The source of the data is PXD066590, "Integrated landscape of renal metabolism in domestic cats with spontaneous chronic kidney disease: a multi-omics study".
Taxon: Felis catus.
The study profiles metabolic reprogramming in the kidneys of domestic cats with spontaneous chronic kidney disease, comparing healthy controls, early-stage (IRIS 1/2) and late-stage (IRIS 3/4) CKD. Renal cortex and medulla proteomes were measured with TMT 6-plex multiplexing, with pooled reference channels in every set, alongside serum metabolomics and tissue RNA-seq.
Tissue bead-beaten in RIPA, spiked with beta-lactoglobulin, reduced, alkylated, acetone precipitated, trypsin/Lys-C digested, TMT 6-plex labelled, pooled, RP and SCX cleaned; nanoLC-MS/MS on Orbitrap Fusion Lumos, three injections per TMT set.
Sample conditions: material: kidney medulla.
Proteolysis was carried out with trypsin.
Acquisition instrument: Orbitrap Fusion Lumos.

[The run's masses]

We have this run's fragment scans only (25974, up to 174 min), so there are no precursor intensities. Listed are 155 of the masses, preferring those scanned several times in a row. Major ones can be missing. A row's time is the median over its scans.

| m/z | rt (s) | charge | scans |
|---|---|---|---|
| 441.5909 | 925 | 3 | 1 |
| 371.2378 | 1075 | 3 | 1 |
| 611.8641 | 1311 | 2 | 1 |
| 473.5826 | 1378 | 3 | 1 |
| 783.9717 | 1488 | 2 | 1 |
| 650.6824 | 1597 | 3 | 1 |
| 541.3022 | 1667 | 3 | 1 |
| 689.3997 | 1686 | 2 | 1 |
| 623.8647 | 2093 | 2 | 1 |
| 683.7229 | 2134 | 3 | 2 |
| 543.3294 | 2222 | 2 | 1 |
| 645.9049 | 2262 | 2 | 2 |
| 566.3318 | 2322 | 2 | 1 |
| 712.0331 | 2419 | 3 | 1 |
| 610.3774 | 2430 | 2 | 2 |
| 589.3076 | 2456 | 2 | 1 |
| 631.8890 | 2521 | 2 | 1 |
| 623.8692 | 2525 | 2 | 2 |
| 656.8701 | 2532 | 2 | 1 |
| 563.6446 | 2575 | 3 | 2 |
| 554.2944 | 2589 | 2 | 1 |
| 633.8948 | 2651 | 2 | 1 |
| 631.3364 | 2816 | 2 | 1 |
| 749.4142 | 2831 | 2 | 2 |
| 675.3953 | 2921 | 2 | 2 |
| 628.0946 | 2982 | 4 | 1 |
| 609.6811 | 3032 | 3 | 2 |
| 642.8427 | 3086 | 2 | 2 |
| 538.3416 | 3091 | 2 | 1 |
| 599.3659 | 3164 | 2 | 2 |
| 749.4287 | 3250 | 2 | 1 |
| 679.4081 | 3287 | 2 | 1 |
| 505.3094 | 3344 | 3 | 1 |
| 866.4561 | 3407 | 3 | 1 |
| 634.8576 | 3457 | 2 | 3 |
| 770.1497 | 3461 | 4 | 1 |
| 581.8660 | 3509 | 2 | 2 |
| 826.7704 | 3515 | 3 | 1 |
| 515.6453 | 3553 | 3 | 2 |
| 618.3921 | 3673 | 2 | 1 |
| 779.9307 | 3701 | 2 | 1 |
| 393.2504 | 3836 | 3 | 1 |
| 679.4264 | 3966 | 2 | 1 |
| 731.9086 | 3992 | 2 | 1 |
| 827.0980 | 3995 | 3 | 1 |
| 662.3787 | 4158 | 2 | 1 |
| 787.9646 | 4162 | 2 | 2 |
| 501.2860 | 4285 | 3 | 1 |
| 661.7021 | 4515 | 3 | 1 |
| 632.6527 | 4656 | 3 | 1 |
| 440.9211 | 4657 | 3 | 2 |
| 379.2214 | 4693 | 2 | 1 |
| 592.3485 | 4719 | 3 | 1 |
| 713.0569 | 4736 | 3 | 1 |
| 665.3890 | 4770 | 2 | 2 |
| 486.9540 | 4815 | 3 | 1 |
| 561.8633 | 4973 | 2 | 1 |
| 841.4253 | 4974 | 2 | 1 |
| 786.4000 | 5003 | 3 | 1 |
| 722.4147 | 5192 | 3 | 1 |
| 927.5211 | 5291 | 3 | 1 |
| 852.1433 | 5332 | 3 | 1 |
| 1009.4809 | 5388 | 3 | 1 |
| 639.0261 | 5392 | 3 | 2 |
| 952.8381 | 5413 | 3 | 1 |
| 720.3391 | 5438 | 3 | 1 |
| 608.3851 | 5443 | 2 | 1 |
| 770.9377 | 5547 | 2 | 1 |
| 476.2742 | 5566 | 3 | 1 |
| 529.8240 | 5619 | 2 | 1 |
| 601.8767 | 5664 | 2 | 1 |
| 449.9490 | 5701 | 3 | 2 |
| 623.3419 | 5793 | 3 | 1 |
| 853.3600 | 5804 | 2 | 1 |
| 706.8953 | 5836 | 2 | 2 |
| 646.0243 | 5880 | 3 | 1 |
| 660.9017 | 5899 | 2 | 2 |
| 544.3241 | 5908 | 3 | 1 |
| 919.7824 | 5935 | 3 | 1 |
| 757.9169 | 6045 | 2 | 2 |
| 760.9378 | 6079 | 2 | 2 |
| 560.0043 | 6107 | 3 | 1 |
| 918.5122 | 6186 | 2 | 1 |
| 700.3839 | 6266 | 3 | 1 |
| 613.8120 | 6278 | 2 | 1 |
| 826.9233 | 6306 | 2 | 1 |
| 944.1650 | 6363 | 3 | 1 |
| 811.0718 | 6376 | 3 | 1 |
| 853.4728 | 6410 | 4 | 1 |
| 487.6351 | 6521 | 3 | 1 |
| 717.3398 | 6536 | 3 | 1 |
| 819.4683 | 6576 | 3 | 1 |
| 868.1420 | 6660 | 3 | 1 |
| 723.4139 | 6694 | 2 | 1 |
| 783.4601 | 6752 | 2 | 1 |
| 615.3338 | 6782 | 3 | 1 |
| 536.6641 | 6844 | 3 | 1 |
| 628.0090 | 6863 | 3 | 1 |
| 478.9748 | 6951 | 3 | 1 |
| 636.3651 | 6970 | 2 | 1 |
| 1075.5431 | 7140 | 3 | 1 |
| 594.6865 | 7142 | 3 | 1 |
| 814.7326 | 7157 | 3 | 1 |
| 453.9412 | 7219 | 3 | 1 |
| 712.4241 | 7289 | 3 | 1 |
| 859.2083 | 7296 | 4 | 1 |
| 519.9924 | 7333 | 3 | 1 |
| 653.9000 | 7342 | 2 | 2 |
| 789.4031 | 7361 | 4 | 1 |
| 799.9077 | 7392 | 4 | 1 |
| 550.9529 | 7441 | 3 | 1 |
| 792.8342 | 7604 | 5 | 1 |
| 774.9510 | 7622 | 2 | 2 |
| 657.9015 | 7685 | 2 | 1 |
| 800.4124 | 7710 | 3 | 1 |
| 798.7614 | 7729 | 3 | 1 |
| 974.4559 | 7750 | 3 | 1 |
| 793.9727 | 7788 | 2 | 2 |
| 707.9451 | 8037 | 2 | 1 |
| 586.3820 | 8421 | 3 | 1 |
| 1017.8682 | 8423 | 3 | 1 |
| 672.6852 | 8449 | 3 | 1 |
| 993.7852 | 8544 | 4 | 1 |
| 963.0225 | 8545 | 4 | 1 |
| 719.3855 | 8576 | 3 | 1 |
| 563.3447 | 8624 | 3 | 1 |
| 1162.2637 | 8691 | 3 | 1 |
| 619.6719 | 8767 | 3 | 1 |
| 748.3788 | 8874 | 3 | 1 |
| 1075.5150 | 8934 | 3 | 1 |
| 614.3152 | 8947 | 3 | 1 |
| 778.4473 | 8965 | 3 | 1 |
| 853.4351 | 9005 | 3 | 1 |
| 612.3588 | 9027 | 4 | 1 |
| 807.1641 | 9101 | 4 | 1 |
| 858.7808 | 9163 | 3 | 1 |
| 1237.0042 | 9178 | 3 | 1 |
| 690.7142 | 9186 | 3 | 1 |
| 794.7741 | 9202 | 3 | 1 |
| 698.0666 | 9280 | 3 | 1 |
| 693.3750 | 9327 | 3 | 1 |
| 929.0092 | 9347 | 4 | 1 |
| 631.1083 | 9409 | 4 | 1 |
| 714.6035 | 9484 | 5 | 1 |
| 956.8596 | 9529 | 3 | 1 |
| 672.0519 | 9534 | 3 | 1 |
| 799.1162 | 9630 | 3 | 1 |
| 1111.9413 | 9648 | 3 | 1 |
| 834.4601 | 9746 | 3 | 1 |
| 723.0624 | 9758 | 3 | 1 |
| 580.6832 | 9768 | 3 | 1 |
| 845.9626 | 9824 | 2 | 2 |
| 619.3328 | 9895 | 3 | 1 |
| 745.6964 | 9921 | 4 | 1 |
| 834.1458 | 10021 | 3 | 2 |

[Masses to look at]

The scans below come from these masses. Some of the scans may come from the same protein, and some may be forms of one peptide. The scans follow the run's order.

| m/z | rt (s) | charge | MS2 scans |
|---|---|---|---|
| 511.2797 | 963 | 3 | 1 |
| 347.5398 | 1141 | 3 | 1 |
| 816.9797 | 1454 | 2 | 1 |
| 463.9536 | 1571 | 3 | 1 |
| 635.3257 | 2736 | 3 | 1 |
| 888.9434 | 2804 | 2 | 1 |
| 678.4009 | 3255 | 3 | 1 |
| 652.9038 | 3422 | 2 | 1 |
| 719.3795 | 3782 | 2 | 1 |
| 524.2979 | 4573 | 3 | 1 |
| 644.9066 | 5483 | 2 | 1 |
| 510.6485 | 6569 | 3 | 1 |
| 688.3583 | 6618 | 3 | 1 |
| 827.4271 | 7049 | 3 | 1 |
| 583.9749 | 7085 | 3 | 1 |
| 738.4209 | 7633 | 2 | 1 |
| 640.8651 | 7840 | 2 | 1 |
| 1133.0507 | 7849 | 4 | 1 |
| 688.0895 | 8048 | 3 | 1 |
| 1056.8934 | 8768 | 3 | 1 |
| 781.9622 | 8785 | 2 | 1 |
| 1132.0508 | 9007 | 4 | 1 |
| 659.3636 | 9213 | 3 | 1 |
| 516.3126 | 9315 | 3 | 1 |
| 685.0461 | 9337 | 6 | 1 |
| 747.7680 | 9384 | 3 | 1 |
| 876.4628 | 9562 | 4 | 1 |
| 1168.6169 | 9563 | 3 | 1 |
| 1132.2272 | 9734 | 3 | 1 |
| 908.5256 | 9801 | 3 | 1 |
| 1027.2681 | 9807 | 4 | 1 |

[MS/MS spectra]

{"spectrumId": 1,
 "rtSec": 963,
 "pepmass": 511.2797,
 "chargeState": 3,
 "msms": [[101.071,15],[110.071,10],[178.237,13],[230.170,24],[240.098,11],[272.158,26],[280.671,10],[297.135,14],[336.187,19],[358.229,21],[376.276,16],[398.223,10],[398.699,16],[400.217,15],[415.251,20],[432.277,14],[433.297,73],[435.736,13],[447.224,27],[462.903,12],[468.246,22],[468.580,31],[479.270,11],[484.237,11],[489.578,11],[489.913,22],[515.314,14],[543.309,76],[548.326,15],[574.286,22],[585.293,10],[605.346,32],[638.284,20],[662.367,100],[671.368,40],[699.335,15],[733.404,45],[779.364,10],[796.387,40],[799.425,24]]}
Match: [TMT6plex]-QGQQQAGGDGK[TMT6plex] (99%)
Fragment assignments: 662.367 (y5); 543.309 (b3); 433.297 (y2); 733.404 (y6); 671.368 (b4); 605.346 (y4); 230.170 (cleaved tag); 799.425 (b5); 358.229 (b1); 415.251 (b2); 376.276 (y1); 101.071 (Imm-Q); 548.326 (y3); 515.314 (a3); 398.223 (b2-NH3)

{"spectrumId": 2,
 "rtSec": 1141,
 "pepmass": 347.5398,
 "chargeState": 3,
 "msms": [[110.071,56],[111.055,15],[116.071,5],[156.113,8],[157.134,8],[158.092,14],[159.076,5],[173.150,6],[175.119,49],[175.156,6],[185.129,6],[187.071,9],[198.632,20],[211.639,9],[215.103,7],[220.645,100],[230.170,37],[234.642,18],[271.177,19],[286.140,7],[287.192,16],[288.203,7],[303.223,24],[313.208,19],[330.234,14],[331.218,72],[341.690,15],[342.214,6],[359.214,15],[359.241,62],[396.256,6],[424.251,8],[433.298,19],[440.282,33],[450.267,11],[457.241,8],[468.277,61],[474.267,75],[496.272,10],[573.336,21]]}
Match: [TMT6plex]-THVDALR (99%)
Fragment assignments: 474.267 (y4); 331.218 (b1); 359.241 (y3); 468.277 (b2); 110.071 (Imm-H); 175.119 (y1); 230.170 (cleaved tag); 440.282 (a2); 303.223 (a1); 573.336 (y5); 271.177 (y2-NH3); 234.642 (b2^2+); 341.690 (b4^2+); 158.092 (y1-NH3); 450.267 (b2-H2O); 187.071 (int(DA)); 157.134 (int(AL-CO)); 457.241 (y4-NH3); 288.203 (y2); 286.140 (int(VDA)); 215.103 (int(VD)); 185.129 (int(AL)); 342.214 (y3-NH3); 159.076 (int(DA-CO))

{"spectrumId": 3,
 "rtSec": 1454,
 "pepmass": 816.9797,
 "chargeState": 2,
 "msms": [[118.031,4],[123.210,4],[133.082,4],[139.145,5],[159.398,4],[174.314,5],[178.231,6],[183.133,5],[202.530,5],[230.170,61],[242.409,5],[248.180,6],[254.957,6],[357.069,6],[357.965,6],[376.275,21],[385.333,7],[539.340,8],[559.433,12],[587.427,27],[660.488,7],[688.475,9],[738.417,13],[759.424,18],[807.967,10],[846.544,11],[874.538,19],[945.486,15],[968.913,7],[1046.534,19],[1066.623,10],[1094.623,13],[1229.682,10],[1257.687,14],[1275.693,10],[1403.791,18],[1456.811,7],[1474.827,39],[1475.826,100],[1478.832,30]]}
Match: [TMT6plex]-K[TMT6plex]TGEGYYK[TMT6plex] (98%)
Fragment assignments: 230.170 (cleaved tag); 587.427 (b1); 376.275 (y1); 1046.534 (y7); 874.538 (b4); 759.424 (y4); 945.486 (y6); 1257.687 (b7); 1094.623 (b6); 559.433 (a1); 846.544 (a4); 1066.623 (a6); 688.475 (b2); 539.340 (y2)

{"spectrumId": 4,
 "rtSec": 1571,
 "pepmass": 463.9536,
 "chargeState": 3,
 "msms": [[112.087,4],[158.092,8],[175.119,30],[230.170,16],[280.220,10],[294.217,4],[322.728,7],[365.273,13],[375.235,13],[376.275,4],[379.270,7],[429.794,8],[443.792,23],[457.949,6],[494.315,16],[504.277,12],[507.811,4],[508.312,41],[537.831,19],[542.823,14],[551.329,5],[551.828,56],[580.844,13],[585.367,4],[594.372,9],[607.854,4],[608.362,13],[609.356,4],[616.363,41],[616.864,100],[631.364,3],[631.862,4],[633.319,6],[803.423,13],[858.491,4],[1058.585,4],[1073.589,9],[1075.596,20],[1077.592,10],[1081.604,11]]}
Match: [TMT6plex]-K[TMT6plex]GIEESLR (99%)
Fragment assignments: 551.828 (b6^2+); 508.312 (b5^2+); 175.119 (y1); 443.792 (b4^2+); 230.170 (cleaved tag); 542.823 (b6-H2O^2+); 375.235 (y3); 803.423 (y7); 504.277 (y4); 158.092 (y1-NH3); 379.270 (b3^2+); 322.728 (b2^2+); 633.319 (y5); 457.949 (prec-H2O^3+); 112.087 (Imm-R-NH3); 294.217 (b1^2+)

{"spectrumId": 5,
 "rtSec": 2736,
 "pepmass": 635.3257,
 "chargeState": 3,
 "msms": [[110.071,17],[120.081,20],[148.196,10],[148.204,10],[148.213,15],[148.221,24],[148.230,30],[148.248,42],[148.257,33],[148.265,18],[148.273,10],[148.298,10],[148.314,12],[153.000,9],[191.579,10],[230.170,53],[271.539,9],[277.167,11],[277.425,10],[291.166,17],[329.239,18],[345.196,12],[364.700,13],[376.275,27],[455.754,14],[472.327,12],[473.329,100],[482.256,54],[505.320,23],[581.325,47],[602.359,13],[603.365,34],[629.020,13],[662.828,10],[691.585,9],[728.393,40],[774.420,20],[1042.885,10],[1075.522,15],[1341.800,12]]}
Match: [TMT6plex]-DHVFLC[Carbamidomethyl]EGEDPK[TMT6plex] (99%)
Fragment assignments: 473.329 (y2); 482.256 (b2); 230.170 (cleaved tag); 581.325 (b3); 728.393 (b4); 376.275 (y1); 774.420 (y5); 120.081 (Imm-F); 291.166 (b3^2+); 110.071 (Imm-H); 364.700 (b4^2+); 345.196 (b1)

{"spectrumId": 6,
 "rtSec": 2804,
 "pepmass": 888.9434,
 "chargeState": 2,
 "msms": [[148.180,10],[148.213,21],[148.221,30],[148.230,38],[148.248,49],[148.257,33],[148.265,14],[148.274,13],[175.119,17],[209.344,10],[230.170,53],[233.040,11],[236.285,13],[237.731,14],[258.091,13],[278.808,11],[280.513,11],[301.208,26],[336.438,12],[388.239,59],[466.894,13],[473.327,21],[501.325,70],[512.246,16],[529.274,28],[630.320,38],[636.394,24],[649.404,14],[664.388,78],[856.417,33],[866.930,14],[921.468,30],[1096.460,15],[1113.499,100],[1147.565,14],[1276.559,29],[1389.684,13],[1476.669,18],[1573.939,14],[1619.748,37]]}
Match: [TMT6plex]-ASLYPC[Carbamidomethyl]PETPQER (99%)
Fragment assignments: 1113.499 (y9); 664.388 (b4); 501.325 (b3); 388.239 (b2); 230.170 (cleaved tag); 630.320 (y5); 856.417 (y7); 921.468 (b6); 1276.559 (y10); 529.274 (y4); 301.208 (b1); 636.394 (a4); 473.327 (a3); 1476.669 (y12); 175.119 (y1); 512.246 (y4-NH3); 1147.565 (b8); 258.091 (int(PC[Carbamidomethyl]))

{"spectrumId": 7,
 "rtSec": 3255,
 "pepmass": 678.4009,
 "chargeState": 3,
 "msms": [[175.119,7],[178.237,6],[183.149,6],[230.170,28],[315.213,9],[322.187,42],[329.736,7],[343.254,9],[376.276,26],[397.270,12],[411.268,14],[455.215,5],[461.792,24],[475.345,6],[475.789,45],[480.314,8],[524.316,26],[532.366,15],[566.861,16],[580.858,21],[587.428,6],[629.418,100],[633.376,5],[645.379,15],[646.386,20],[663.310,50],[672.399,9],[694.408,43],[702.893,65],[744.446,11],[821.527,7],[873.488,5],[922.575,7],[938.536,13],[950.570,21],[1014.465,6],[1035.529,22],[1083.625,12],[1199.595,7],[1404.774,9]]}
Match: [TMT6plex]-K[TMT6plex]AYEPLEDPGVK[TMT6plex] (99%)
Fragment assignments: 629.418 (y4); 702.893 (b8^2+); 475.789 (b4^2+); 230.170 (cleaved tag); 524.316 (b5^2+); 376.276 (y1); 950.570 (b4); 580.858 (b6^2+); 532.366 (y3); 645.379 (b7^2+); 411.268 (b3^2+); 1083.625 (y8); 744.446 (y5); 1404.774 (b8); 315.213 (y4^2+); 672.399 (prec-H2O^3+); 922.575 (a4); 329.736 (b2^2+); 821.527 (b3); 587.428 (b1); 475.345 (y2); 873.488 (y6); 455.215 (int(PLED))

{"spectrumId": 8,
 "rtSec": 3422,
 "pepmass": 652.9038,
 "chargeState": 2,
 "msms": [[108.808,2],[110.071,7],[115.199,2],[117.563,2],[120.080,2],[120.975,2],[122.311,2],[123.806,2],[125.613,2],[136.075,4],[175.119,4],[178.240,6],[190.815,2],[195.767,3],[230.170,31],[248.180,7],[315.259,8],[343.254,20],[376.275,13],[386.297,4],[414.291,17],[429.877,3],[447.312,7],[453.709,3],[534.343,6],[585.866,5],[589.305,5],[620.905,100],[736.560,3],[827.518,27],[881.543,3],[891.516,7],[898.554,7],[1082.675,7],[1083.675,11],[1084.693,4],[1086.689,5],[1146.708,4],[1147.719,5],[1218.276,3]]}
Match: [TMT6plex]-LAPM[Oxidation]LSAK[TMT6plex] (99%)
Fragment assignments: 620.905 (prec-CH4SO^2+); 230.170 (cleaved tag); 827.518 (y6-CH4SO); 343.254 (b1); 414.291 (b2); 376.275 (y1); 315.259 (a1); 898.554 (y7-CH4SO); 447.312 (y2); 891.516 (y6); 534.343 (y3); 386.297 (a2)

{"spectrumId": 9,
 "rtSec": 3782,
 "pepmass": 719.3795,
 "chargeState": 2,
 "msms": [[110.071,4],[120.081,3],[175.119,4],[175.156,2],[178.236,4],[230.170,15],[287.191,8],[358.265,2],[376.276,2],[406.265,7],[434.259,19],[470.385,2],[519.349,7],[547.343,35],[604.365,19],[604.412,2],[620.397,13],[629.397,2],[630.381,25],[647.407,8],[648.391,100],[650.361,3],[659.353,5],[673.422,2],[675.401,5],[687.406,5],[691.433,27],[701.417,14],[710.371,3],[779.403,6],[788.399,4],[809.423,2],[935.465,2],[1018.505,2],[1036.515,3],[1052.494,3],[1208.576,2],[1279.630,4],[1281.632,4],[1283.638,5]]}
Match: [TMT6plex]-GVGTDEFTLNR (90%)
Fragment assignments: 230.170 (cleaved tag); 287.191 (b1); 779.403 (y6); 659.353 (b5); 175.119 (y1); 788.399 (b6); 1036.515 (b8); 650.361 (y5); 120.081 (Imm-F); 1052.494 (y9); 710.371 (prec-H2O^2+); 935.465 (b7); 1018.505 (b8-H2O); 358.265 (a2)

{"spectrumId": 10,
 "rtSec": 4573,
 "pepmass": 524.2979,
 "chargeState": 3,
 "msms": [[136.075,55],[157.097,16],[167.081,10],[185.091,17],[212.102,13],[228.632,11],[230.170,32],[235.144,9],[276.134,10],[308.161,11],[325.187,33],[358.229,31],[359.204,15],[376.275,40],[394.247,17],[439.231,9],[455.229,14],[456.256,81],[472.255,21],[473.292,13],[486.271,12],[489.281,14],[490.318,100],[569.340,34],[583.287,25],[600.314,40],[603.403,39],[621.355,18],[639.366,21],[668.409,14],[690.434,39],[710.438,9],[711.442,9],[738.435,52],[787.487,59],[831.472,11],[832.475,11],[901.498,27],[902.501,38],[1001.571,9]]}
Match: NPLFQPSPSLNK[TMT6plex] (99%)
Fragment assignments: 490.318 (y2); 787.487 (y5); 376.275 (y1); 600.314 (b5); 690.434 (y4); 603.403 (y3); 325.187 (b3); 230.170 (cleaved tag); 583.287 (b5-NH3); 472.255 (b4); 185.091 (int(PS)); 394.247 (y5^2+); 157.097 (int(PS-CO)); 455.229 (b4-NH3); 212.102 (b2); 473.292 (y2-NH3); 486.271 (int(PLFQ)); 308.161 (b3-NH3); 276.134 (int(FQ)); 167.081 (int(PS-H2O))

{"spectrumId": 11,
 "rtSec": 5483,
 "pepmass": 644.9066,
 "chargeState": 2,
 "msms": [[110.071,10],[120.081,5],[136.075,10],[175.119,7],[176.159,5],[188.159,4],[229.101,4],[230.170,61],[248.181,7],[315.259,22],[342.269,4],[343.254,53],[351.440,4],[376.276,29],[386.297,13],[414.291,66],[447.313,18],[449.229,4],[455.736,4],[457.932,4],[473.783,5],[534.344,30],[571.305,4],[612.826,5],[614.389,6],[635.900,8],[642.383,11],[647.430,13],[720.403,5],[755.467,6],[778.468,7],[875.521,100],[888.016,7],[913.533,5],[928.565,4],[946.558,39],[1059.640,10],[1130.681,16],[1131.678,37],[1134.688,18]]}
Compared with scan 8, the neutral mass is about 15.99 Da lighter. The peaks in common include scan 8's b1, b2, y1, y2 and y3. Moved by the same mass: scan 8's y6 to 875.521.
Match: [TMT6plex]-LAPMLSAK[TMT6plex] (99%)
Fragment assignments: 875.521 (y6); 414.291 (b2); 230.170 (cleaved tag); 343.254 (b1); 946.558 (y7); 534.344 (y3); 376.276 (y1); 315.259 (a1); 447.313 (y2); 647.430 (y4); 386.297 (a2); 642.383 (b4); 635.900 (prec-H2O^2+); 778.468 (y5); 755.467 (b5); 614.389 (a4); 913.533 (b7); 473.783 (y7^2+); 229.101 (int(PM))

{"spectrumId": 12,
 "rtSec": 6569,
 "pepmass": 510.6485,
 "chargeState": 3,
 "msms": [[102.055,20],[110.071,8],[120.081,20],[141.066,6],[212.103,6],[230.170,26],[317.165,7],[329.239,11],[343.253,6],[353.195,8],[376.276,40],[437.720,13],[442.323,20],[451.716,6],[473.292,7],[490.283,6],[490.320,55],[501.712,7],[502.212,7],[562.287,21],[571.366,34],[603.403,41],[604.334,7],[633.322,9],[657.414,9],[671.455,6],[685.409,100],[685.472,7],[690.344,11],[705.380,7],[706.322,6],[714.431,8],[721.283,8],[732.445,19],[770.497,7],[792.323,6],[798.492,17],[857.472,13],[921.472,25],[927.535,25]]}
Match: [TMT6plex]-VLENIELNK[TMT6plex] (99%)
Fragment assignments: 685.409 (b4); 490.320 (y2); 603.403 (y3); 376.276 (y1); 571.366 (b3); 230.170 (cleaved tag); 927.535 (b6); 442.323 (b2); 102.055 (Imm-E); 732.445 (y4); 798.492 (b5); 329.239 (b1); 657.414 (a4); 714.431 (y4-H2O); 770.497 (a5); 473.292 (y2-NH3)

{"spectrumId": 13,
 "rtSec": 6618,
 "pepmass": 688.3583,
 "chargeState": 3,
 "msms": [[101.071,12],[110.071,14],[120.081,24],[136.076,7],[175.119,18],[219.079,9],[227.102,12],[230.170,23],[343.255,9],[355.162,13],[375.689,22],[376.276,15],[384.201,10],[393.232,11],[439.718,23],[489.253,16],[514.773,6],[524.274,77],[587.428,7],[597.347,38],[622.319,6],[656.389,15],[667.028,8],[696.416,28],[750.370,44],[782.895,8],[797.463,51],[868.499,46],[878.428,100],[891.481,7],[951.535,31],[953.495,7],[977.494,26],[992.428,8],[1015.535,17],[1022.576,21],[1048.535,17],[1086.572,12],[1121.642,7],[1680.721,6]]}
Match: [TMT6plex]-YMPEQVAM[Oxidation]ATVTALHR (99%)
Fragment assignments: 878.428 (b5); 524.274 (b2); 797.463 (y7); 868.499 (y8); 750.370 (b4); 597.347 (y5); 951.535 (y9-CH4SO); 696.416 (y6); 977.494 (b6); 230.170 (cleaved tag); 1022.576 (y10-CH4SO); 175.119 (y1); 1015.535 (y9); 1048.535 (b7); 110.071 (Imm-H); 355.162 (int(PEQ)); 1086.572 (y10); 227.102 (int(PE)); 101.071 (Imm-Q); 393.232 (b1); 219.079 (int(AM[Oxidation])); 667.028 (prec-CH4SO^3+); 1121.642 (y11-CH4SO); 136.076 (Imm-Y)

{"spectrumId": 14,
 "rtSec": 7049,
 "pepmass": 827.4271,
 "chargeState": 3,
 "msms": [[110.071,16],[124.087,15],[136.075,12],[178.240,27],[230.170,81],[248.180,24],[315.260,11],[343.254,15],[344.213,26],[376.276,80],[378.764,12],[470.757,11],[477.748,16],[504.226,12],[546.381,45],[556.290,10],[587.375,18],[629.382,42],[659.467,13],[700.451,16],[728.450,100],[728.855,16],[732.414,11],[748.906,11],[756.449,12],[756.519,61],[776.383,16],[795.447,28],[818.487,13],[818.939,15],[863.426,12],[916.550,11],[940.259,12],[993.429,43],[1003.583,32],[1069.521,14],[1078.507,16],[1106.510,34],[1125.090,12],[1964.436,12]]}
Match: [TMT6plex]-NPDGYC[Carbamidomethyl]GLGGTGVSC[Carbamidomethyl]PLGIK[TMT6plex] (99%)
Fragment assignments: 230.170 (cleaved tag); 376.276 (y1); 756.519 (y5); 546.381 (y3); 993.429 (b7); 1106.510 (b8); 1003.583 (y7); 344.213 (b1); 776.383 (b5); 659.467 (y4); 378.764 (y5^2+); 136.075 (Imm-Y); 916.550 (y6); 556.290 (b3)

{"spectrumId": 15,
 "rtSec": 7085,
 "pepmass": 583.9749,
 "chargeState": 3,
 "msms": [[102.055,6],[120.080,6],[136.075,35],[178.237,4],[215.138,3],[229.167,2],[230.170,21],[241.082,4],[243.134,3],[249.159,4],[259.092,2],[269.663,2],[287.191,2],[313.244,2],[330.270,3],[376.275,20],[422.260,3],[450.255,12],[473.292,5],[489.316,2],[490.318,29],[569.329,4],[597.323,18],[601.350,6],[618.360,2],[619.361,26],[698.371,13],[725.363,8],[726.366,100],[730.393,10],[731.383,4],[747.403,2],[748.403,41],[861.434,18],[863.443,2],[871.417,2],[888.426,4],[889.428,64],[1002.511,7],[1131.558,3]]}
Match: [TMT6plex]-GYFEYIEENK[TMT6plex] (99%)
Fragment assignments: 726.366 (b4); 889.428 (b5); 748.403 (y4); 136.075 (Imm-Y); 490.318 (y2); 619.361 (y3); 230.170 (cleaved tag); 376.275 (y1); 861.434 (a5); 597.323 (b3); 698.371 (a4); 450.255 (b2); 730.393 (y4-H2O); 1002.511 (b6); 120.080 (Imm-F); 102.055 (Imm-E); 601.350 (y3-H2O); 473.292 (y2-NH3); 569.329 (a3); 241.082 (int(EE-H2O)); 731.383 (y4-NH3); 243.134 (int(IE)); 1131.558 (b7); 422.260 (a2); 215.138 (int(IE-CO)); 287.191 (b1); 871.417 (b5-H2O); 259.092 (int(EE))

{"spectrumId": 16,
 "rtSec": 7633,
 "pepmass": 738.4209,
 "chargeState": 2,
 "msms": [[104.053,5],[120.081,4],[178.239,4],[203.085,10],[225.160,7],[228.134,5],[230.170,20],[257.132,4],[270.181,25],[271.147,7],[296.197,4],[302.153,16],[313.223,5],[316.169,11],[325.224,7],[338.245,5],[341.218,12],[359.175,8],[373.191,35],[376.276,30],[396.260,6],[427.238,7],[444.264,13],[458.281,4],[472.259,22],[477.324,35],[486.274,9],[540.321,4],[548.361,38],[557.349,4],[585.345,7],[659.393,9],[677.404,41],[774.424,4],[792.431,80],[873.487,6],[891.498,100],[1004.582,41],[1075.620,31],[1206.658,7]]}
Match: VGLMAIVDEATK[TMT6plex] (99%)
Fragment assignments: 891.498 (y6); 792.431 (y5); 1004.582 (y7); 677.404 (y4); 548.361 (y3); 373.191 (int(GLMA)); 477.324 (y2); 1075.620 (y8); 376.276 (y1); 270.181 (b3); 472.259 (b5); 230.170 (cleaved tag); 302.153 (int(GLM)); 444.264 (a5); 316.169 (int(LMA)); 203.085 (int(MA)); 659.393 (y4-H2O); 585.345 (b6); 1206.658 (y9); 873.487 (y6-H2O); 104.053 (Imm-M); 557.349 (a6); 774.424 (y5-H2O)

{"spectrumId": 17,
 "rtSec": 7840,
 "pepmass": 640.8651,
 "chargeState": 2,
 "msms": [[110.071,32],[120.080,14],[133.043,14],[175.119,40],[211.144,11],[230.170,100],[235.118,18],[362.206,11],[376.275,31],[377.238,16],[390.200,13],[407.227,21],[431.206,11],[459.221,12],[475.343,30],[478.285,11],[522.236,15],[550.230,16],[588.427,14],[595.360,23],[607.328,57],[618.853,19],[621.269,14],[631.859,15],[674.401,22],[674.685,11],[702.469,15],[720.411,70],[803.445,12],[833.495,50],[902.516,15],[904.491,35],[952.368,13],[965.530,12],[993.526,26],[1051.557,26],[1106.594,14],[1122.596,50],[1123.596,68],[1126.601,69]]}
Match: [TMT6plex]-FTEILC[Carbamidomethyl]LR (99%)
Fragment assignments: 230.170 (cleaved tag); 720.411 (b4); 607.328 (b3); 833.495 (b5); 175.119 (y1); 904.491 (y7); 993.526 (b6); 674.401 (y5); 377.238 (b1); 631.859 (prec-H2O^2+); 120.080 (Imm-F); 133.043 (Imm-C(cam)); 965.530 (a6); 803.445 (y6); 478.285 (b2); 431.206 (y3-NH3)

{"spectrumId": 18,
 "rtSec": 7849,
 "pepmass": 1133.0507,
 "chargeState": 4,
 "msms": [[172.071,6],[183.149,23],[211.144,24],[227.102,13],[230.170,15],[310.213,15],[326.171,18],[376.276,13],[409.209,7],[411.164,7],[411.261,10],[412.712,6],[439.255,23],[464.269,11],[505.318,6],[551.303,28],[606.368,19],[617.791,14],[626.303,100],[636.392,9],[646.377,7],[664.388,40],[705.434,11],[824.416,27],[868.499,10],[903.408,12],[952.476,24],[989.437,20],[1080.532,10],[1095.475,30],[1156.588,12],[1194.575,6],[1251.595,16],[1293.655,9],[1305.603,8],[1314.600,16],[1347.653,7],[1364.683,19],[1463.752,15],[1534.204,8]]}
Match: [TMT6plex]-YASIC[Carbamidomethyl]QQNGLVPIVEPEVLPDGDHDMEHC[Carbamidomethyl]QYVTEK[TMT6plex] (99%)
Fragment assignments: 664.388 (b4); 1095.475 (y16^2+); 551.303 (b3); 824.416 (b5); 952.476 (b6); 211.144 (int(PI)); 183.149 (int(PI-CO)); 439.255 (int(PIVE)); 989.437 (y14^2+); 606.368 (y3); 1364.683 (b10); 326.171 (int(VEP)); 1314.600 (y20^2+); 1251.595 (b9); 1463.752 (b11); 310.213 (int(LVP)); 230.170 (cleaved tag); 227.102 (int(EP)); 376.276 (y1); 1156.588 (y7); 903.408 (y12^2+); 464.269 (b2); 705.434 (y4); 868.499 (y5); 1080.532 (b7); 636.392 (a4); 1293.655 (y8); 1305.603 (y20-H2O^2+); 1347.653 (b10-NH3); 646.377 (b4-H2O); 1194.575 (b8); 505.318 (y2); 172.071 (int(NG))

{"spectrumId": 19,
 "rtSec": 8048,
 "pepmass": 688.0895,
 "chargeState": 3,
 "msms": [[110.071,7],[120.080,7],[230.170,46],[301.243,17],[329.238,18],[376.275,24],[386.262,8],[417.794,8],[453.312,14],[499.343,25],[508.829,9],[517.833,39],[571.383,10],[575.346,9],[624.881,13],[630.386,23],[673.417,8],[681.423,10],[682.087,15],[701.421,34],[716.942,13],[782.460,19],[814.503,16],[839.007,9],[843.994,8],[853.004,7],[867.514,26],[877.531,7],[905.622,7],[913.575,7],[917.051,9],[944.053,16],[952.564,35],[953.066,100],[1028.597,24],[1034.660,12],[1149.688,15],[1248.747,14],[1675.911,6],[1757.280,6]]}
Match: [TMT6plex]-VGLMAIVDEATK[TMT6plex]K[TMT6plex] (99%)
Fragment assignments: 230.170 (cleaved tag); 517.833 (y5^2+); 701.421 (b5); 867.514 (y12^2+); 499.343 (b3); 376.275 (y1); 1028.597 (b8); 630.386 (b4); 782.460 (y10^2+); 329.238 (b1); 301.243 (a1); 814.503 (b6); 682.087 (prec-H2O^3+); 1149.688 (y6); 1248.747 (y7); 453.312 (y4^2+); 624.881 (y7^2+); 716.942 (y9^2+); 1034.660 (y5); 681.423 (y8^2+); 508.829 (y5-H2O^2+); 839.007 (y11^2+); 575.346 (y6^2+); 417.794 (y3^2+); 386.262 (b2); 843.994 (b12^2+); 905.622 (y4); 913.575 (b7)

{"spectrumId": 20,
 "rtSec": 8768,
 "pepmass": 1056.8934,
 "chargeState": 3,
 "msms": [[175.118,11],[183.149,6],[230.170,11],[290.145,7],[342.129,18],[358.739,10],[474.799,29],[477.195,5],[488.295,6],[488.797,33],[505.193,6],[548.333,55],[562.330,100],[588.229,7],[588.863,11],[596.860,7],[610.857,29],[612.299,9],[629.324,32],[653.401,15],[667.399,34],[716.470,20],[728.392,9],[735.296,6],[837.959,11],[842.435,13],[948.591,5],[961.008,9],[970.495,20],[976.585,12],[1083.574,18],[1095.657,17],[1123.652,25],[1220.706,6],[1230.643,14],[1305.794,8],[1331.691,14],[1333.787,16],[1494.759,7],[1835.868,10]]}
Match: [TMT6plex]-EK[TMT6plex]PYFPIPEDYTFIQNVPLEDR (99%)
Fragment assignments: 562.330 (b5^2+); 667.399 (b7^2+); 488.797 (b4^2+); 629.324 (y5); 610.857 (b6^2+); 1123.652 (b5); 970.495 (y8); 716.470 (b2); 342.129 (int(PED)); 1083.574 (y9); 1095.657 (a5); 1333.787 (b7); 1230.643 (y10); 1331.691 (y11); 842.435 (y7); 976.585 (b4); 175.118 (y1); 230.170 (cleaved tag); 837.959 (b10^2+); 358.739 (b2^2+); 1835.868 (y15); 612.299 (y5-NH3); 961.008 (b12-H2O^2+); 728.392 (y6); 1305.794 (a7); 290.145 (y2); 1494.759 (y12); 1220.706 (b6); 505.193 (int(PEDY)); 948.591 (a4)

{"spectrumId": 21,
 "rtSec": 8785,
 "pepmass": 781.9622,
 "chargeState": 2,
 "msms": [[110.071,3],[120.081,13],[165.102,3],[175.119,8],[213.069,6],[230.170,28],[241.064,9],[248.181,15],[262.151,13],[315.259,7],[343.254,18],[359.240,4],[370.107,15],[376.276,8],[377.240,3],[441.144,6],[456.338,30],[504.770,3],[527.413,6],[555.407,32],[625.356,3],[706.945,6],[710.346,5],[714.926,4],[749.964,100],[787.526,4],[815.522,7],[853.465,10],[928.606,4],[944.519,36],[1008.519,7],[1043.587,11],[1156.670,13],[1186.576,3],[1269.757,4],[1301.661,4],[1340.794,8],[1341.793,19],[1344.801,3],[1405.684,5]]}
Match: [TMT6plex]-LLVPYLM[Oxidation]EAIR (99%)
Fragment assignments: 749.964 (prec-CH4SO^2+); 944.519 (y8-CH4SO); 555.407 (b3); 456.338 (b2); 230.170 (cleaved tag); 343.254 (b1); 1156.670 (y10-CH4SO); 1043.587 (y9-CH4SO); 175.119 (y1); 1008.519 (y8); 815.522 (b5); 315.259 (a1); 527.413 (a3); 928.606 (b6); 359.240 (y3); 787.526 (a5)
Likely also present: [TMT6plex]-FFTIDLYGDSR, 2+, precursor 781.91. Ions: 262.151 (y2); 625.356 (b3); 710.346 (y6); 853.465 (b5); 1186.576 (y10); 1301.661 (b9)

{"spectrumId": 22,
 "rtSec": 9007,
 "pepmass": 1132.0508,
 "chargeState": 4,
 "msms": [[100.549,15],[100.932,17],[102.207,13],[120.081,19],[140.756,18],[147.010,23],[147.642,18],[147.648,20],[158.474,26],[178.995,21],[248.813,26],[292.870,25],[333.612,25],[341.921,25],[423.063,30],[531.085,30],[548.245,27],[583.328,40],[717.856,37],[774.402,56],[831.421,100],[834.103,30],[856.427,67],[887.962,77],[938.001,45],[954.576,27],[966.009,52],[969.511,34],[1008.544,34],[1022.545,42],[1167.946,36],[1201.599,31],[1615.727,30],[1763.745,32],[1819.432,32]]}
Match: [TMT6plex]-ISESTAQTYSHLNIVGLVGSIDNDFC[Carbamidomethyl]GTDMTIGTDSALHR (90%)
Fragment assignments: 831.421 (b13^2+); 887.962 (b14^2+); 856.427 (y8); 774.402 (b12^2+); 966.009 (b16^2+); 1022.545 (b17^2+); 583.328 (y5); 717.856 (b11^2+); 969.511 (y9); 1201.599 (y11); 120.081 (Imm-F)

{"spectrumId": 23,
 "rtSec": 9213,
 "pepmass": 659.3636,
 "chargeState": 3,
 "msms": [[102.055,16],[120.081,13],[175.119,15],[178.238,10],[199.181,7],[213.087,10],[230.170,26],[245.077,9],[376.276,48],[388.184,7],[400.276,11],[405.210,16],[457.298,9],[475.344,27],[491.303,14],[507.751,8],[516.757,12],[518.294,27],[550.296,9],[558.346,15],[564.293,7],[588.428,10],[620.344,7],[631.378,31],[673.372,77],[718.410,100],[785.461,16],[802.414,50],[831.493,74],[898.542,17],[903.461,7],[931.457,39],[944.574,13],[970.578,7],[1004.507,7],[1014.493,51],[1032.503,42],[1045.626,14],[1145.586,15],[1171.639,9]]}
Match: [TMT6plex]-GIGTDEETLISILTER (99%)
Fragment assignments: 718.410 (y6); 673.372 (b5); 831.493 (y7); 1014.493 (b8-H2O); 802.414 (b6); 1032.503 (b8); 931.457 (b7); 631.378 (y5); 518.294 (y4); 230.170 (cleaved tag); 102.055 (Imm-E); 405.210 (y3); 558.346 (b4); 175.119 (y1); 1145.586 (b9); 1045.626 (y9); 944.574 (y8); 400.276 (b2); 457.298 (b3); 245.077 (int(DE)); 903.461 (a7); 388.184 (y3-NH3); 1004.507 (a8)

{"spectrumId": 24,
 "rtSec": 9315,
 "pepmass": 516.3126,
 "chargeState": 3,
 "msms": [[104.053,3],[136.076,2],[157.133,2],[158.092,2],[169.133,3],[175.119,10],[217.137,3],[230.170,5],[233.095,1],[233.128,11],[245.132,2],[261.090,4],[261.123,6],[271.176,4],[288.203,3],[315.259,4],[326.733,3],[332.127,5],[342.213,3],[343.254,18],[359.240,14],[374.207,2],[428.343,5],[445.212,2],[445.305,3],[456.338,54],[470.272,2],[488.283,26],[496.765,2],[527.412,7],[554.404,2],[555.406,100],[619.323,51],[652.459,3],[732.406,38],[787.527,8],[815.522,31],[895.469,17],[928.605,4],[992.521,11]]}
Compared with scan 21, the neutral mass is about 15.99 Da lighter. The peaks in common include that scan's b1, b2, b3, b5, b6, y1 and y3. Shifted by that mass: that scan's y8 to 992.521.
Match: [TMT6plex]-LLVPYLMEAIR (99%)
Fragment assignments: 555.406 (b3); 456.338 (b2); 619.323 (y5); 732.406 (y6); 815.522 (b5); 488.283 (y4); 343.254 (b1); 895.469 (y7); 359.240 (y3); 233.128 (int(PY-CO)); 992.521 (y8); 175.119 (y1); 787.527 (a5); 527.412 (a3); 261.123 (int(PY)); 332.127 (int(MEA)); 230.170 (cleaved tag); 428.343 (a2); 928.605 (b6); 261.090 (int(ME)); 315.259 (a1); 271.176 (y2-NH3); 104.053 (Imm-M); 217.137 (int(LM-CO)); 652.459 (b4); 288.203 (y2); 342.213 (y3-NH3); 470.272 (y4-H2O); 445.212 (int(LMEA)); 374.207 (int(PYL)); 496.765 (y8^2+); 158.092 (y1-NH3); 245.132 (int(LM)); 136.076 (Imm-Y); 233.095 (int(ME-CO))

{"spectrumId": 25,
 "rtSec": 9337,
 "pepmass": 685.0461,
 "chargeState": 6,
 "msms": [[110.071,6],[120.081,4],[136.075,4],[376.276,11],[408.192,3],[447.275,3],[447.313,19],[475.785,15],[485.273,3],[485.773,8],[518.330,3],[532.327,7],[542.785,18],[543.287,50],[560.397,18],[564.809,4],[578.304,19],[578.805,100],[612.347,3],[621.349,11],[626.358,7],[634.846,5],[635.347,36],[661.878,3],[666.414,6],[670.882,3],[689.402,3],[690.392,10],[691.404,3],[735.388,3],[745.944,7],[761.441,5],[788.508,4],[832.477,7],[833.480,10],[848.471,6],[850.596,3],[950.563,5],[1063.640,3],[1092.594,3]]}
Match: [TMT6plex]-HVTVIGGGLMGAGIAQVAAATGHTVMLVDQTEDILAK[TMT6plex] isolated at M+2 (90%)
Fragment assignments: 447.313 (y2); 560.397 (y3); 475.785 (b8^2+); 376.276 (y1); 690.392 (b13^2+); 626.358 (b11^2+); 532.327 (b9^2+); 110.071 (Imm-H); 666.414 (b4); 950.563 (b8); 788.508 (y5); 661.878 (b12^2+); 1063.640 (b9); 447.275 (b7^2+)

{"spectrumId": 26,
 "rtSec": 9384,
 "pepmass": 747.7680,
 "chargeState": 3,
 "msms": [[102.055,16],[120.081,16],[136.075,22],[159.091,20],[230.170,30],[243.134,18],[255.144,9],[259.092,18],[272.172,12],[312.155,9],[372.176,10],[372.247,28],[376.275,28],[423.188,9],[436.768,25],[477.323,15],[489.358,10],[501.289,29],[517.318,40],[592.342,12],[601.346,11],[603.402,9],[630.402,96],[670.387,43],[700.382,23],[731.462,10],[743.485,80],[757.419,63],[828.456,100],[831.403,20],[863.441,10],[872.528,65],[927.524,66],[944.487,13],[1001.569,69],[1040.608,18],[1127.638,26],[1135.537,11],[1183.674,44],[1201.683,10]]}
Match: [TMT6plex]-SSIIIEELSLVASPTLSPR (99%)
Fragment assignments: 828.456 (y8); 630.402 (b4); 743.485 (b5); 1001.569 (b7); 927.524 (y9); 872.528 (b6); 757.419 (y7); 1183.674 (b9-H2O); 670.387 (y6); 517.318 (b3); 230.170 (cleaved tag); 1127.638 (y11); 259.092 (int(EE)); 1040.608 (y10); 243.134 (int(IE)); 102.055 (Imm-E); 272.172 (y2); 372.176 (int(IEE)); 1201.683 (b9); 255.144 (y2-NH3)

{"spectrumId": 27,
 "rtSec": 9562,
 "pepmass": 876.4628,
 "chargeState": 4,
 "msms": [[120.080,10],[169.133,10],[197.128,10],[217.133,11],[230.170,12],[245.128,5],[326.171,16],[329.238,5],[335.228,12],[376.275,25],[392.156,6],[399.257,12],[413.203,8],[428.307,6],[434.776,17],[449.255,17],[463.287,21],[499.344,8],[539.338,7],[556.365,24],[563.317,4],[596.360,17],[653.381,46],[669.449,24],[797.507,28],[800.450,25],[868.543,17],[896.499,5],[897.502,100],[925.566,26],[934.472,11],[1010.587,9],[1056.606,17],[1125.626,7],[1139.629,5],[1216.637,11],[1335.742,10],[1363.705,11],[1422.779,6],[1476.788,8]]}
Match: [TMT6plex]-VVAGLQAGMC[Carbamidomethyl]FINNYNVSPVELPFGGYK[TMT6plex] (99%)
Fragment assignments: 897.502 (y6); 653.381 (y4); 797.507 (b6); 925.566 (b8); 800.450 (y5); 376.275 (y1); 669.449 (b5); 556.365 (b4); 1056.606 (b9); 449.255 (y6^2+); 868.543 (b7); 596.360 (y3); 326.171 (int(PVE)); 230.170 (cleaved tag); 1363.705 (b11); 217.133 (int(PF-CO)); 1216.637 (b10); 1335.742 (y10); 120.080 (Imm-F); 197.128 (int(PV)); 169.133 (int(PV-CO)); 1010.587 (y7); 499.344 (b3); 413.203 (int(SPVE)); 1476.788 (b12); 539.338 (y2); 428.307 (b2); 392.156 (int(NNY)); 1422.779 (y11); 1139.629 (y8); 329.238 (b1); 245.128 (int(PF))

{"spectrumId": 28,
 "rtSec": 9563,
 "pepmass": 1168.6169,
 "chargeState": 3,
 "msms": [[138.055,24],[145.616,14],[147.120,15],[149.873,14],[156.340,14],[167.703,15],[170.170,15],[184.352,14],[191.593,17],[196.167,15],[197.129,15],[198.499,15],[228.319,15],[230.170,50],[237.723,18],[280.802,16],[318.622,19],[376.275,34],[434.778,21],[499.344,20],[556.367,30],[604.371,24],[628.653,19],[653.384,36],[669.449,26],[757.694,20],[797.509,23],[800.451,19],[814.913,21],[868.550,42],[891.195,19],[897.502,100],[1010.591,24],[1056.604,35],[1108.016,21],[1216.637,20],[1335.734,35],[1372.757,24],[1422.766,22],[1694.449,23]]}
Match: [TMT6plex]-VVAGLQAGMC[Carbamidomethyl]FINNYNVSPVELPFGGYK[TMT6plex] isolated at M+1 (98%)
Fragment assignments: 897.502 (y6); 230.170 (cleaved tag); 868.550 (b7); 653.384 (y4); 1335.734 (y10); 1056.604 (b9); 376.275 (y1); 556.367 (b4); 669.449 (b5); 1010.591 (y7); 797.509 (b6); 1422.766 (y11); 1216.637 (b10); 499.344 (b3); 800.451 (y5); 197.129 (int(PV))

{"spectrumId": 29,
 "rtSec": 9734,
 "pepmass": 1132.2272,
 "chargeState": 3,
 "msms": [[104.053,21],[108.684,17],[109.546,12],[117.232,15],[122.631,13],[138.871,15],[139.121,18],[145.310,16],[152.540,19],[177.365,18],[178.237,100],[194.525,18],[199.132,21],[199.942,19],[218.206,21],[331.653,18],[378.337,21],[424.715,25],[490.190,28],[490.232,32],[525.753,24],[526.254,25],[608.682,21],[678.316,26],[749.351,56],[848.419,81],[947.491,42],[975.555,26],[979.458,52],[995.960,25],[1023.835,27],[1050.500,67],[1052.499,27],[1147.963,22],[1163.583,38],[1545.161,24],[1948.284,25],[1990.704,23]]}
Match: [TMT6plex]-MGMEAVMALLEATPDTQAC[Carbamidomethyl]VVSLSGNQSVR (60%)
Fragment assignments: 848.419 (b6); 1050.500 (b8); 749.351 (b5); 979.458 (b7); 947.491 (y9); 1163.583 (b9); 678.316 (b4); 104.053 (Imm-M)

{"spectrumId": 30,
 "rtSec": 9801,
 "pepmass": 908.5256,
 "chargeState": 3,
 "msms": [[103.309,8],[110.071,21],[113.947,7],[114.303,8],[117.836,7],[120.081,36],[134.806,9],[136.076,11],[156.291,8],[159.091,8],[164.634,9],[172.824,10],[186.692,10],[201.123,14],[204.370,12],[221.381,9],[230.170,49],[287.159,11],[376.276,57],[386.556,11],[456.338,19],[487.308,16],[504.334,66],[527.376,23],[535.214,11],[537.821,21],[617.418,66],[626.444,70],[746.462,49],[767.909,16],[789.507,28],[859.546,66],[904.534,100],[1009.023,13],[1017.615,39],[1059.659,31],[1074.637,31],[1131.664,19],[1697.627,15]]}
Match: [TMT6plex]-IIAVYDLGGGTFDISILEIQK[TMT6plex] (99%)
Fragment assignments: 904.534 (b6); 626.444 (b4); 617.418 (y3); 859.546 (y5); 504.334 (y2); 376.276 (y1); 230.170 (cleaved tag); 746.462 (y4); 1017.615 (b7); 120.081 (Imm-F); 1059.659 (y7); 1074.637 (b8); 789.507 (b5); 527.376 (b3); 456.338 (b2); 1131.664 (b9); 487.308 (y2-NH3); 201.123 (int(IS)); 136.076 (Imm-Y)

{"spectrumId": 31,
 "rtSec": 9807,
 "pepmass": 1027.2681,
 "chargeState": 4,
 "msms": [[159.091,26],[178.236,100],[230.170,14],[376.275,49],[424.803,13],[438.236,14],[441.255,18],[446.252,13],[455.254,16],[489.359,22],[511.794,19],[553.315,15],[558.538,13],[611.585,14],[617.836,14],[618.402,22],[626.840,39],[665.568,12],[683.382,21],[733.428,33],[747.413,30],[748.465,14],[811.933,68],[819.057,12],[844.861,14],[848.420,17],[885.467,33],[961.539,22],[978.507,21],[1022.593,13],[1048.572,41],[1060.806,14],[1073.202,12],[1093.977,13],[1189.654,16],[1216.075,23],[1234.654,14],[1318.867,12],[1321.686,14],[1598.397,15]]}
Match: [TMT6plex]-IENVSHLTELQEFWMNDNLLESWSDLDELK[TMT6plex] (99%)
Fragment assignments: 811.933 (b12^2+); 376.275 (y1); 1048.572 (y7); 626.840 (b9^2+); 733.428 (y4); 885.467 (b13^2+); 747.413 (b11^2+); 159.091 (Imm-W); 489.359 (y2); 961.539 (y6); 618.402 (y3); 978.507 (b14^2+); 683.382 (b10^2+); 511.794 (b7^2+); 455.254 (b6^2+); 553.315 (b8-H2O^2+); 1321.686 (y9); 230.170 (cleaved tag); 1234.654 (y8); 446.252 (b6-H2O^2+); 1022.593 (b7)

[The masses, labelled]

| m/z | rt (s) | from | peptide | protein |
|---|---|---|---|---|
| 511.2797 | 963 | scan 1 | [TMT6plex]-QGQQQAGGDGK[TMT6plex] | HNRNPU |
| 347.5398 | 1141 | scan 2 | [TMT6plex]-THVDALR | APOA1 |
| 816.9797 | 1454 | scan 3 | [TMT6plex]-K[TMT6plex]TGEGYYK[TMT6plex] | HADH |
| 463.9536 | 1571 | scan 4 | [TMT6plex]-K[TMT6plex]GIEESLR | HADH |
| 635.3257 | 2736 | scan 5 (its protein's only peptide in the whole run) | [TMT6plex]-DHVFLC[Carbamidomethyl]EGEDPK[TMT6plex] | JPT2 (rests on one peptide) |
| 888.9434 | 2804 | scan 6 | [TMT6plex]-ASLYPC[Carbamidomethyl]PETPQER | ATP6V0A1 |
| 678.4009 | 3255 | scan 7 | [TMT6plex]-K[TMT6plex]AYEPLEDPGVK[TMT6plex] | TALDO1 |
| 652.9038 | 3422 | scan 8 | [TMT6plex]-LAPM[Oxidation]LSAK[TMT6plex] | TALDO1 |
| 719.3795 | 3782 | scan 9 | [TMT6plex]-GVGTDEFTLNR | ANXA3 |
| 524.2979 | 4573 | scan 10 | NPLFQPSPSLNK[TMT6plex] | HADH |
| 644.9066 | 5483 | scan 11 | [TMT6plex]-LAPMLSAK[TMT6plex] | TALDO1 |
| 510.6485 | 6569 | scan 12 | [TMT6plex]-VLENIELNK[TMT6plex] | EIF3L |
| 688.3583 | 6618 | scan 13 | [TMT6plex]-YMPEQVAM[Oxidation]ATVTALHR | ALDOB |
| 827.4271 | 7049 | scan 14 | [TMT6plex]-NPDGYC[Carbamidomethyl]GLGGTGVSC[Carbamidomethyl]PLGIK[TMT6plex] | MSRA |
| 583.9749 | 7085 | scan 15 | [TMT6plex]-GYFEYIEENK[TMT6plex] | HNRNPU |
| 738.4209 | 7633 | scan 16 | VGLMAIVDEATK[TMT6plex] | APOA1 |
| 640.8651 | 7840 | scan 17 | [TMT6plex]-FTEILC[Carbamidomethyl]LR | ANXA3 |
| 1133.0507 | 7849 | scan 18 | [TMT6plex]-YASIC[Carbamidomethyl]QQNGLVPIVEPEVLPDGDHDMEHC[Carbamidomethyl]QYVTEK[TMT6plex] | ALDOB |
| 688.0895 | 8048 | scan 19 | [TMT6plex]-VGLMAIVDEATK[TMT6plex]K[TMT6plex] | APOA1 |
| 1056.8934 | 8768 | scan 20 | [TMT6plex]-EK[TMT6plex]PYFPIPEDYTFIQNVPLEDR | HNRNPU |
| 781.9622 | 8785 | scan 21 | [TMT6plex]-LLVPYLM[Oxidation]EAIR | HADH |
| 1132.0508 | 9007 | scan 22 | [TMT6plex]-ISESTAQTYSHLNIVGLVGSIDNDFC[Carbamidomethyl]GTDMTIGTDSALHR | PFKL |
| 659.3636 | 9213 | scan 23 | [TMT6plex]-GIGTDEETLISILTER | ANXA3 |
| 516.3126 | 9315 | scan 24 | [TMT6plex]-LLVPYLMEAIR | HADH |
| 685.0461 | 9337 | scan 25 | [TMT6plex]-HVTVIGGGLMGAGIAQVAAATGHTVMLVDQTEDILAK[TMT6plex] isolated at M+2 | HADH |
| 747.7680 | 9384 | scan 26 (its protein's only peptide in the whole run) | [TMT6plex]-SSIIIEELSLVASPTLSPR | PKN2 (rests on one peptide) |
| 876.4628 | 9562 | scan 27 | [TMT6plex]-VVAGLQAGMC[Carbamidomethyl]FINNYNVSPVELPFGGYK[TMT6plex] | ALDH9A1 |
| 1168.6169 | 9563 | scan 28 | [TMT6plex]-VVAGLQAGMC[Carbamidomethyl]FINNYNVSPVELPFGGYK[TMT6plex] isolated at M+1 | ALDH9A1 |
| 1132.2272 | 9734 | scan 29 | [TMT6plex]-MGMEAVMALLEATPDTQAC[Carbamidomethyl]VVSLSGNQSVR (uncertain) | PFKL, if the peptide is right |
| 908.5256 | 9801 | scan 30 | [TMT6plex]-IIAVYDLGGGTFDISILEIQK[TMT6plex] | HSPA9 |
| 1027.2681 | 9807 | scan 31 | [TMT6plex]-IENVSHLTELQEFWMNDNLLESWSDLDELK[TMT6plex] | PPP1R7 |

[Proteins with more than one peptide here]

- Scans 1, 15 and 20: 3 peptides of Uncharacterized protein (HNRNPU, A0ABI7WLZ7). These scans cover residues 205-215, 237-246 and 444-465 of its 814 residues.
- Scans 2, 16 and 19: 3 peptides of Apolipoprotein A-I (APOA1, A0ABI7YH13). These scans cover residues 227-233 and 300-312 of its 316 residues.
- Scans 3, 4, 10, 21, 24 and 25: 5 peptides of 3-hydroxyacyl-CoA dehydrogenase (HADH, A0ABI7YC58). These scans cover residues 29-65, 68-75, 222-232, 284-295 and 305-312 of its 314 residues.
- Scans 7, 8 and 11: 2 peptides of Transaldolase (TALDO1, A0ABI7W701). These scans cover residues 231-242 and 297-304 of its 364 residues.
- Scans 9, 17 and 23: 3 peptides of Annexin (ANXA3, A0ABI7ZDA7). These scans cover residues 33-48, 197-204 and 264-274 of its 336 residues.
- Scans 13 and 18: 2 peptides of Fructose-bisphosphate aldolase (ALDOB, A0ABI7WN22). These scans cover residues 202-236 and 272-287 of its 392 residues.